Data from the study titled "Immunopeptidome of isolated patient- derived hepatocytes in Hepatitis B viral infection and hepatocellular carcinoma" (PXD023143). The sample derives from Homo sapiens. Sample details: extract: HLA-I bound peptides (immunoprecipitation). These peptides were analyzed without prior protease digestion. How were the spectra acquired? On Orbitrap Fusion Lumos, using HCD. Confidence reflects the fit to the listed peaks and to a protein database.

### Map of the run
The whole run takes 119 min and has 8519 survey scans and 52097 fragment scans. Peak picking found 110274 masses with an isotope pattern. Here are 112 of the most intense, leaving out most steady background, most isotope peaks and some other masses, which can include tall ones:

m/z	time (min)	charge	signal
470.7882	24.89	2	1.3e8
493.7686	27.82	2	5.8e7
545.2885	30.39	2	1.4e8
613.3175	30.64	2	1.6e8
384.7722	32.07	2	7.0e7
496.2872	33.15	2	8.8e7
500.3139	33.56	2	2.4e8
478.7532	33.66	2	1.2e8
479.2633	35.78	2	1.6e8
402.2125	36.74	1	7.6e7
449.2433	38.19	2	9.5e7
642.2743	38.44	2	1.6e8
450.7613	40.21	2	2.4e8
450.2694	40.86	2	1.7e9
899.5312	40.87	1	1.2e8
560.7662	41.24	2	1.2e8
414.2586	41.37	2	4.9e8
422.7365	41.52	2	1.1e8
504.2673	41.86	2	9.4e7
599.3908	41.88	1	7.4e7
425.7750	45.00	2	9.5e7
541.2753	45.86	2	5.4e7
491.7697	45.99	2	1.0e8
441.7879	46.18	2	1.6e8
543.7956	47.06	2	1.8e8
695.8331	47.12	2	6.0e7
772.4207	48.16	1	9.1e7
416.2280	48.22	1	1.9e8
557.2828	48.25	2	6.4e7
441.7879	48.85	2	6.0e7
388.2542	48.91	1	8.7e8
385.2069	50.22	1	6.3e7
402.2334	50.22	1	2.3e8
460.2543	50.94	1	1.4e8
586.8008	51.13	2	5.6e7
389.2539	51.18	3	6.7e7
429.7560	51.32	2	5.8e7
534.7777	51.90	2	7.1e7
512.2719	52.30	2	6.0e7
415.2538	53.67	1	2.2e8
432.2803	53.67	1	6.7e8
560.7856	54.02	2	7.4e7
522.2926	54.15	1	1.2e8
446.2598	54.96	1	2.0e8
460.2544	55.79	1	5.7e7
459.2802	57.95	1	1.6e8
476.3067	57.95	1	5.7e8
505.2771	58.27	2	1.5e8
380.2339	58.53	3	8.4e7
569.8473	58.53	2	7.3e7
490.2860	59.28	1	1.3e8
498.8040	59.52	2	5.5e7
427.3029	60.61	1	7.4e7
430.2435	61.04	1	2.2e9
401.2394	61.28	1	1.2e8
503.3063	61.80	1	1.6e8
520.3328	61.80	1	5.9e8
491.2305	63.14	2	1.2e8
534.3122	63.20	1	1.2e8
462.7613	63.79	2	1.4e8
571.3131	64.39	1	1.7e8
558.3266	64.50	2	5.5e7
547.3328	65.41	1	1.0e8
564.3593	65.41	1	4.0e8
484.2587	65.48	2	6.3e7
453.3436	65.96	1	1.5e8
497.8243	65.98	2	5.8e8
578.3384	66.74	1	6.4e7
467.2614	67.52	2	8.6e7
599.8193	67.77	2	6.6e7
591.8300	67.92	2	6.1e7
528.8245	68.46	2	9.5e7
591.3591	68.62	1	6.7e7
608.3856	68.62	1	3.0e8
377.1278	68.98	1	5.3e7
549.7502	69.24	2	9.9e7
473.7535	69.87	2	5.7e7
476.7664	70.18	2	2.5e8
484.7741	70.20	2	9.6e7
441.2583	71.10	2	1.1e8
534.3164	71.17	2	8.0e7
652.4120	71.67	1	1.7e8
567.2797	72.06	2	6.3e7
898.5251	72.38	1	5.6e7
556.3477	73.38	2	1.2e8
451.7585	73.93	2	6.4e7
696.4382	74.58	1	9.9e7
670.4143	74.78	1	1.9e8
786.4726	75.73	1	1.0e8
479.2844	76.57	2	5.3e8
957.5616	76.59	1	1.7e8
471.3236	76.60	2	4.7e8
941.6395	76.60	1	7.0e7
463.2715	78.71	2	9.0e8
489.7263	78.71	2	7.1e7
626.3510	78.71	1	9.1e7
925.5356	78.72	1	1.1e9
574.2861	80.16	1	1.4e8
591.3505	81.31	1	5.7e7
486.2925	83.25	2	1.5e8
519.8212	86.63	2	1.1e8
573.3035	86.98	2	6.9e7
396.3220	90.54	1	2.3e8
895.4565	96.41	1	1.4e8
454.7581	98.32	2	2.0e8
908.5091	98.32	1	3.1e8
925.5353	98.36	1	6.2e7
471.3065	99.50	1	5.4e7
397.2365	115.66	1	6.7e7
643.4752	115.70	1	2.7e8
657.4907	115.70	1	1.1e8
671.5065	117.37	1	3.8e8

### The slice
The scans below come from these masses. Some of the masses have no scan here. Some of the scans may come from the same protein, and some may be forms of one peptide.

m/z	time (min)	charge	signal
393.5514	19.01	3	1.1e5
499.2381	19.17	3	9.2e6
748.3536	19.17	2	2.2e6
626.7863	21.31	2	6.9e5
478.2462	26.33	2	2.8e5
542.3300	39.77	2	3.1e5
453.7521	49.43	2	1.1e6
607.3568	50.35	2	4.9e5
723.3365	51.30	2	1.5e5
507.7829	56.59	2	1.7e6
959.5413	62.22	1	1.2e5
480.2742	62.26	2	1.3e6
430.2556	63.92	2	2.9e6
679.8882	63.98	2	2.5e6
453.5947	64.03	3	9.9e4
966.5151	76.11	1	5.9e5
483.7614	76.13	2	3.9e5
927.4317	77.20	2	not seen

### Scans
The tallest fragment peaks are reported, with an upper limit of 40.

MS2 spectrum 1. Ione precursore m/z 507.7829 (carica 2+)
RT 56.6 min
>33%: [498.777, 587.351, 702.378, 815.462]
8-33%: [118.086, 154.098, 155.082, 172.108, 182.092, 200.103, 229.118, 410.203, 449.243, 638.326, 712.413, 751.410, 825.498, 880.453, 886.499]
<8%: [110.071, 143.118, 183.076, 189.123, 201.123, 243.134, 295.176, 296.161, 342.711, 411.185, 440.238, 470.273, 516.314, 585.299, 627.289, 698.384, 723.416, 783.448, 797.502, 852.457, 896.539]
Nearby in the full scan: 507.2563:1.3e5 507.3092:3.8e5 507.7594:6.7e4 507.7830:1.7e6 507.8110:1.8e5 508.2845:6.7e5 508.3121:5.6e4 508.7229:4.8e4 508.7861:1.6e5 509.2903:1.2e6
Labelled peaks:
ion	m/z
y1 +V	118.086
y4 +RLE	516.314
y5 +A	587.351
y6 +D	702.378
y7 +L	815.462
y8 +A	886.499
b2 +QA	200.103
b8++	449.243
y2-H2O	229.118
b2-H2O	182.092
b2-NH3	183.076
b3-H2O	295.176
b3-NH3	296.161
b4-H2O	410.203
b4-NH3	411.185
b6-NH3	638.326
b7-NH3	751.410
b8-NH3	880.453
b8-H2O++	440.238
a2	172.108
precursor-H2O++	498.777
int. LE	243.134
int. ARLE	470.273
Peptide call: QALDARLEV (prob. 99%)
From: Dual E2 ubiquitin-conjugating enzyme/E3 ubiquitin-protein ligase BIRC6 (BIRC6, Q9NR09)

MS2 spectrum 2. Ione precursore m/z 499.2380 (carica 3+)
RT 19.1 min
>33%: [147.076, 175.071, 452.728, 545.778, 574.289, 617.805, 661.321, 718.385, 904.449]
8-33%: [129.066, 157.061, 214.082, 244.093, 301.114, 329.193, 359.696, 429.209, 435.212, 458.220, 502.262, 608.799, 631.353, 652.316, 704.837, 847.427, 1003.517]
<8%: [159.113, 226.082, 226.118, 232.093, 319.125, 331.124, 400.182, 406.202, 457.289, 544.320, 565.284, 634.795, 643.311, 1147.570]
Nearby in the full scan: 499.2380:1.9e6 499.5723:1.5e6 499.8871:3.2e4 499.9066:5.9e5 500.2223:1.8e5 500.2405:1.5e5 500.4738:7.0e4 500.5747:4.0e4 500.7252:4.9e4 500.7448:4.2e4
Labelled peaks:
ion	m/z
y3 +GPR	329.193
y4 +K	457.289
y5 +S	544.320
y6 +S	631.353
y7 +S	718.385
y7++	359.696
y8 +E	847.427
y9 +G	904.449
y9++	452.728
y10 +V	1003.517
y10++	502.262
y11++ +S	545.778
y12 +G	1147.570
y12++	574.289
y13++ +S	617.805
y14++ +S	661.321
y15++ +S	704.837
b2 +SS	175.071
y12-H2O++	565.284
y13-H2O++	608.799
y14-H2O++	652.316
b2-H2O	157.061
b3-H2O	244.093
b4-H2O	331.124
a2	147.076
int. SSG-H2O	214.082
int. SSG	232.093
int. SSSG	319.125
Peptide call: SSSSGSVGESSSKGPR (prob. 99%)
From: Keratin, type I cytoskeletal 10 (KRT10, P13645) (or a close relative), a common contaminant

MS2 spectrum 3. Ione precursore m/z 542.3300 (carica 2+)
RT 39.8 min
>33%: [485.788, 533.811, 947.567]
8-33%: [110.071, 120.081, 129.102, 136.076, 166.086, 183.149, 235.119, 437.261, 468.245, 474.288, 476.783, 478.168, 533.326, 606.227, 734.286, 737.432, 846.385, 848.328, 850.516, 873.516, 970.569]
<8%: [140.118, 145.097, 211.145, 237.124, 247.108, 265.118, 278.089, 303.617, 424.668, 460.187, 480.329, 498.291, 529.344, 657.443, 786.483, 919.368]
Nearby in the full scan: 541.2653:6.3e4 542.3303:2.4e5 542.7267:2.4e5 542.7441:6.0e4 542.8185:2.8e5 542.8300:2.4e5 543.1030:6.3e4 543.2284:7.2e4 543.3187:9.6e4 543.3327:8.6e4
Labelled peaks:
ion	m/z
y4	529.344
y5 +K	657.443
y6 +E	786.483
y7 +S	873.516
y7++	437.261
y8 +P	970.569
y8++	485.788
b2 +IP	211.145
b8++	476.783
a2	183.149
precursor-H2O++	533.326
precursor-NH3++	533.811
Peptide call: IPSEKQRLI (prob. 99%)
From: Large proline-rich protein BAG6 (BAG6, P46379)

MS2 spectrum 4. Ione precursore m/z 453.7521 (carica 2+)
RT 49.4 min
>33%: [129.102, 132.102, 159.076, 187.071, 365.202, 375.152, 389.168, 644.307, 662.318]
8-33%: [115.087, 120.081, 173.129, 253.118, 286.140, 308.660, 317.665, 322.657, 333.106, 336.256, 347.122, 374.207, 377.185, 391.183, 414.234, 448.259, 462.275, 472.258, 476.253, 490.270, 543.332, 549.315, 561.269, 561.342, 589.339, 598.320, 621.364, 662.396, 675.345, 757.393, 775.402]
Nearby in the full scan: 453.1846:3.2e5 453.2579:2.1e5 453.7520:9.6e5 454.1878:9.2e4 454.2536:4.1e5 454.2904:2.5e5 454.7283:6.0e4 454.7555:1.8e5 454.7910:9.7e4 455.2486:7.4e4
Labelled peaks:
ion	m/z
y1 +I	132.102
y5	621.364
b2 +DA	187.071
b3 +V	286.140
b4 +K	414.234
b5 +M(+15.99)	561.269
b6 +T	662.318
b7 +I	775.402
b6-CH4SO	598.320
b6-H2O	644.307
b6-H2O++	322.657
b7-H2O	757.393
a2	159.076
int. KM(+15.99)T	377.185
int. VKM(+15.99)T	476.253
int. KM(+15.99)TI	490.270
Peptide call: DAVKM(+15.99)TII (prob. 99%)
From: Plakophilin-4 (PKP4, Q99569)

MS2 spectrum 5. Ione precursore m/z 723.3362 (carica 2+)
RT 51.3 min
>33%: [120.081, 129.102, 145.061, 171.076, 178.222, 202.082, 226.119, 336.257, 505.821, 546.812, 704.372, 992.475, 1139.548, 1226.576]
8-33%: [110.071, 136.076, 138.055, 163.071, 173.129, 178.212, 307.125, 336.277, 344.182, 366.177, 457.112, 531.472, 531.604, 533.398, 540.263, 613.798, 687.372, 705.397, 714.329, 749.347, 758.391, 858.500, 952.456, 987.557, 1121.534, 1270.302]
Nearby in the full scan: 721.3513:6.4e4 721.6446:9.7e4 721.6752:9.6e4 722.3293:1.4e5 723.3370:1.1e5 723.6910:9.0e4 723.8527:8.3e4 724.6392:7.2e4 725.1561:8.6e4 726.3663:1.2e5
Labelled peaks:
ion	m/z
y2 +GS	163.071
y4 +SG	307.125
b8	704.372
b12	992.475
b13 +F	1139.548
b14 +S	1226.576
b14++	613.798
y2-H2O	145.061
y3-H2O	202.082
b13-H2O	1121.534
precursor-H2O++	714.329
immonium F	120.081
Peptide call: KGSLGGGFSSGGFSGGS (prob. 90%)
From: Keratin, type I cytoskeletal 10 (KRT10, P13645) (or a close relative), a common contaminant

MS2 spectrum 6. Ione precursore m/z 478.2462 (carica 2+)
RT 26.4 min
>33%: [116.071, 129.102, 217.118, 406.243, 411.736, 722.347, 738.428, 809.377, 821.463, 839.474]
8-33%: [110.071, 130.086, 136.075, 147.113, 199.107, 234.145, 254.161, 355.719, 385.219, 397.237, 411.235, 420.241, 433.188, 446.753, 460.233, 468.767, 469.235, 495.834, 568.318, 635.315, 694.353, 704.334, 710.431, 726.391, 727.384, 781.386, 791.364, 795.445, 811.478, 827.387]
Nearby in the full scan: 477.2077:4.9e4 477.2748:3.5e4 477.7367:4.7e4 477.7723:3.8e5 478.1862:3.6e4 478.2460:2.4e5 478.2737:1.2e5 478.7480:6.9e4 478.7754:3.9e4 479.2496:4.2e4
Labelled peaks:
ion	m/z
y1 +K	147.113
y2 +S	234.145
b3 +(+42.01)-SVR	385.219
b5 +YS	635.315
b6 +S	722.347
b7 +S	809.377
y1-H2O	129.102
y1-NH3	130.086
y2-NH3	217.118
b6-H2O	704.334
b7-H2O	791.364
a6	694.353
a7	781.386
immonium Y	136.075
Peptide call: (+42.01)-SVRYSSSK (prob. 95%)
From: Keratin, type I cytoskeletal 10 (KRT10, P13645) (or a close relative), a common contaminant

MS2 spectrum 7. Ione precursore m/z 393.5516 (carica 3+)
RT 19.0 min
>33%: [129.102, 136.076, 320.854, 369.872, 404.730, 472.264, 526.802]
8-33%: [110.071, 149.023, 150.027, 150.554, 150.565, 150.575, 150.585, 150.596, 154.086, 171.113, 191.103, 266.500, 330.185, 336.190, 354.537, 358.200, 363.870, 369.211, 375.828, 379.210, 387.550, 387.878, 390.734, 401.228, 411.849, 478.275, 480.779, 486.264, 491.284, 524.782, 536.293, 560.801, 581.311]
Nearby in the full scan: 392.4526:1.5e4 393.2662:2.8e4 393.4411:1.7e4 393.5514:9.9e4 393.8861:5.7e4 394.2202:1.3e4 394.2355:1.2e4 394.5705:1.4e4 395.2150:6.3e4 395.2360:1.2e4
Labelled peaks: none made
Peptide call: unassigned

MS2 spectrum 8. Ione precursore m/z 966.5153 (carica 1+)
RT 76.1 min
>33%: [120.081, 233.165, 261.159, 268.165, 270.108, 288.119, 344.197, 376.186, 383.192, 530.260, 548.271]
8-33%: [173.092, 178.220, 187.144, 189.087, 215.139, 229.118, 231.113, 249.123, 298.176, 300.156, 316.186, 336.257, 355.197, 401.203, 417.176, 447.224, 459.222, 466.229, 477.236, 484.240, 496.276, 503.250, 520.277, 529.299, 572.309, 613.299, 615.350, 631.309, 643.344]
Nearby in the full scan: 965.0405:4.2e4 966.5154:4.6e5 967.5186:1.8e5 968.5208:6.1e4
Labelled peaks:
ion	m/z
b2 +FL	261.159
b3 +D	376.186
b4 +A	447.224
b5 +T	548.271
b5-H2O	530.260
b6-H2O	643.344
a2	233.165
a5	520.277
int. DAT-H2O	270.108
int. DAT	288.119
int. TLT-H2O	298.176
int. LDA	300.156
int. TLT	316.186
int. LDAT	401.203
immonium F	120.081
Peptide call: FLDATLTSV (prob. 85%); or VEFATLSSL (prob. 10%)
Another sequence also explains some of the peaks.
From: Membrane-bound transcription factor site-2 protease (MBTPS2, O43462)

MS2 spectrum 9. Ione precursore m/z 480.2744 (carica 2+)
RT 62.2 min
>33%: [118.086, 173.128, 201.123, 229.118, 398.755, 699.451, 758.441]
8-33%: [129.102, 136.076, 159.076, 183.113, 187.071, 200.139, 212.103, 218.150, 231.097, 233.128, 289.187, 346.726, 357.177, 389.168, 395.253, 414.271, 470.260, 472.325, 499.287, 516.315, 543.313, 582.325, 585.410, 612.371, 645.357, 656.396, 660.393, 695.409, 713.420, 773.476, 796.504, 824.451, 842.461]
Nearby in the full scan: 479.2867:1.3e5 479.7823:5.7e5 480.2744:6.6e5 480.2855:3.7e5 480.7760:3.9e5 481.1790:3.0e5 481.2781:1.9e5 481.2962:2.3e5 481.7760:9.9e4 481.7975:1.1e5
Labelled peaks:
ion	m/z
y1 +V	118.086
y6	660.393
y7 +L	773.476
b2 +DA	187.071
b5 +LKA	499.287
b6 +I	612.371
b7 +T	713.420
b8 +E	842.461
y2-H2O	229.118
b7-H2O	695.409
b8-H2O	824.451
a2	159.076
int. KAIT	414.271
Peptide call: DALKAITEV (prob. 99%)
From: FERM, ARHGEF and pleckstrin domain-containing protein 2 (FARP2, O94887)

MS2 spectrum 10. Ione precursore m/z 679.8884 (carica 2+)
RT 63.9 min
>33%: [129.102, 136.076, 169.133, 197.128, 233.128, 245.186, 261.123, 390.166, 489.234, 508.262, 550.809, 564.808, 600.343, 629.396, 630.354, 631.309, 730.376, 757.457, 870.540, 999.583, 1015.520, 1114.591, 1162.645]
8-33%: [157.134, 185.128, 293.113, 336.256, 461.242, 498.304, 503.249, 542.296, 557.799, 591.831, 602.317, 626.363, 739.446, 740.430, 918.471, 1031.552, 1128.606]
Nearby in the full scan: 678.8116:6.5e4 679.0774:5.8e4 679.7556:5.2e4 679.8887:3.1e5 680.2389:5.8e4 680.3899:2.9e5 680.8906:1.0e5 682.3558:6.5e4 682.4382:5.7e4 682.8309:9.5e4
Labelled peaks:
ion	m/z
y2 +LI	245.186
y6	629.396
y7 +Q	757.457
y8 +I	870.540
y9 +E	999.583
y10 +Y	1162.645
y11++ +P	630.354
b2 +VP	197.128
b4 +YE	489.234
b5 +I	602.317
b6 +Q	730.376
b10	1114.591
b10++	557.799
y7-NH3	740.430
a2	169.133
a4	461.242
int. AL-CO	157.134
int. AL	185.128
int. PY-CO	233.128
int. PY	261.123
int. YE	293.113
int. PYE	390.166
int. PYEI	503.249
int. PYEIQ	631.309
immonium Y	136.076
Peptide call: VPYEIQKGQALI (prob. 99%)
From: N-myc-interactor (NMI, Q13287)

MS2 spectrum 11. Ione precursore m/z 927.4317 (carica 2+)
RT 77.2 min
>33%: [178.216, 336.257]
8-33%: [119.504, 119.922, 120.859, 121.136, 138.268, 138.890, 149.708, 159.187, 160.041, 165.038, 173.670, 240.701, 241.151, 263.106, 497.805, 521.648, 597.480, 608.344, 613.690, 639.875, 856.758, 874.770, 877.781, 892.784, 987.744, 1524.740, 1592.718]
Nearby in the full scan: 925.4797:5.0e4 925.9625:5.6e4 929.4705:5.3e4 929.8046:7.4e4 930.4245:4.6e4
Labelled peaks: none made
Peptide call: unidentified

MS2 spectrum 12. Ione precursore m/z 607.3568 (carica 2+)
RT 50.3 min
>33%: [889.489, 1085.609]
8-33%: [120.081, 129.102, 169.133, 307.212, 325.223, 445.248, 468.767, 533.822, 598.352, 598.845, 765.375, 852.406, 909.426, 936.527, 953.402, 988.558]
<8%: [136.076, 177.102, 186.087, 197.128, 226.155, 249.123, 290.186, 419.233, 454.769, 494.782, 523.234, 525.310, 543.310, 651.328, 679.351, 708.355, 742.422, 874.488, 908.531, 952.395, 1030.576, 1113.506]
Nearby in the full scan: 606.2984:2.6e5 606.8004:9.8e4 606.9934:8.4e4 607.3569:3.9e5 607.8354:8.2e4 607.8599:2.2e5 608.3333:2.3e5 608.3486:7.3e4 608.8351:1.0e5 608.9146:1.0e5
Labelled peaks:
ion	m/z
y6	679.351
y8 +PL	889.489
y8++	445.248
y9 +V	988.558
y9++	494.782
y10 +P	1085.609
y10++	543.310
b2 +KP	226.155
b3 +V	325.223
b3-H2O	307.212
precursor-H2O++	598.352
precursor-NH3++	598.845
int. PV-CO	169.133
int. PV	197.128
immonium F	120.081
Peptide call: KPVPLNSGVRF (prob. 90%)
From: N-myc-interactor (NMI, Q13287)

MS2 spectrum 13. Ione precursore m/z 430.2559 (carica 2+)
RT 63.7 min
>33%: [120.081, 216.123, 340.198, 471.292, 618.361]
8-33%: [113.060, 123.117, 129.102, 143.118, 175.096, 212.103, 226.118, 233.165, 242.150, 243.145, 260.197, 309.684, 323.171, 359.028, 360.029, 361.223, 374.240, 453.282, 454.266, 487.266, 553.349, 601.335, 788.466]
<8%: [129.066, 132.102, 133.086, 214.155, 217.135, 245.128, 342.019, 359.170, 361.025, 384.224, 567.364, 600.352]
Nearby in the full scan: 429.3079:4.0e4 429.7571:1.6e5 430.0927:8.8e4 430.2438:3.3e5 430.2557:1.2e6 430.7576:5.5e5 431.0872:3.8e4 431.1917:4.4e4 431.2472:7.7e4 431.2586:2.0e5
Labelled peaks:
ion	m/z
y5	471.292
y6 +F	618.361
y8 +GL	788.466
b2 +AG	129.066
b3 +L	242.150
y3-H2O	243.145
y4-H2O	340.198
y5-H2O	453.282
y6-H2O	600.352
a3	214.155
immonium F	120.081
Peptide call: AGLFLPGSV-(-0.98) (prob. 95%)
From: Interleukin enhancer-binding factor 2 (ILF2, Q12905)

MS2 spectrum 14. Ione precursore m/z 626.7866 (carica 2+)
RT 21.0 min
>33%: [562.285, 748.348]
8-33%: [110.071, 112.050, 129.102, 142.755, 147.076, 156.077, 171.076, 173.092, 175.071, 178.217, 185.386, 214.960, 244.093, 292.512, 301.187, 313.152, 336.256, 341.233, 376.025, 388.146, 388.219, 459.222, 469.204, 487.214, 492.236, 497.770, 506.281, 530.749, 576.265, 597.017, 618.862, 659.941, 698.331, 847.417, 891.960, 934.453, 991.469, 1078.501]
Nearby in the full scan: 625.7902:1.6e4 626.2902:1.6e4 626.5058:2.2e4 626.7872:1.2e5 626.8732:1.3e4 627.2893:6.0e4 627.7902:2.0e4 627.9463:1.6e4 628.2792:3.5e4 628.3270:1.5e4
Compared with scan 2, the neutral mass is about 243.13 Da lighter. The peaks in common include that scan's b2. Moved by the same mass: that scan's y5 to 301.187 (y3 here), y6 to 388.219 (y4 here).
Labelled peaks:
ion	m/z
y2 +GP	173.092
y3 +K	301.187
y4 +S	388.219
y6 +SS	562.285
y8 +GE	748.348
y9 +V	847.417
y10 +S	934.453
y11 +G	991.469
y12 +S	1078.501
b2 +SS	175.071
y12-H2O++	530.749
b3-H2O	244.093
b5-H2O	388.146
b6-H2O	487.214
a2	147.076
Peptide call: SSSGSVGESSSKGP (prob. 99%)
From: Keratin, type I cytoskeletal 10 (KRT10, P13645) (or a close relative), a common contaminant

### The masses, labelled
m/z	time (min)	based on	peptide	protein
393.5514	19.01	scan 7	unassigned	-
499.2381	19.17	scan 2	SSSSGSVGESSSKGPR	KRT10 (or a close relative), a contaminant
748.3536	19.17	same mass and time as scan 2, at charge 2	SSSSGSVGESSSKGPR	KRT10 (or a close relative), a contaminant
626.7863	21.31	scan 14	SSSGSVGESSSKGP	KRT10 (or a close relative), a contaminant
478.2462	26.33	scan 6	(+42.01)-SVRYSSSK	KRT10 (or a close relative), a contaminant
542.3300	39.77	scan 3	IPSEKQRLI	BAG6
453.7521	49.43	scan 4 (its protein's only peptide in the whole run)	DAVKM(+15.99)TII	PKP4 (rests on one peptide)
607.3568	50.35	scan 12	KPVPLNSGVRF	NMI
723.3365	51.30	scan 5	KGSLGGGFSSGGFSGGS	KRT10 (or a close relative), a contaminant
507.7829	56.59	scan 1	QALDARLEV	BIRC6
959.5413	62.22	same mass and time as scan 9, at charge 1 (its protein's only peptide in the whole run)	DALKAITEV	FARP2 (rests on one peptide)
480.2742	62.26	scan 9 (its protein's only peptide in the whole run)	DALKAITEV	FARP2 (rests on one peptide)
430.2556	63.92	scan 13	AGLFLPGSV-(-0.98)	ILF2
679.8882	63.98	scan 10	VPYEIQKGQALI	NMI
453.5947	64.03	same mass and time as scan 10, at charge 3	VPYEIQKGQALI	NMI
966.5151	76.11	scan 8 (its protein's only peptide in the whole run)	FLDATLTSV	MBTPS2 (rests on one peptide)
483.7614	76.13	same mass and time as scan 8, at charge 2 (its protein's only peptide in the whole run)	FLDATLTSV	MBTPS2 (rests on one peptide)
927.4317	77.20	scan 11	unassigned	-

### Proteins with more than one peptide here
- Scans 2, 5, 6 and 14: 4 peptides of Keratin, type I cytoskeletal 10 (KRT10, P13645), a common contaminant. These scans cover residues 2-9, 40-56 and 568-583 of its 584 residues.
- Scans 10 and 12: 2 peptides of N-myc-interactor (NMI, Q13287). These scans cover residues 96-107 and 138-148 of its 307 residues.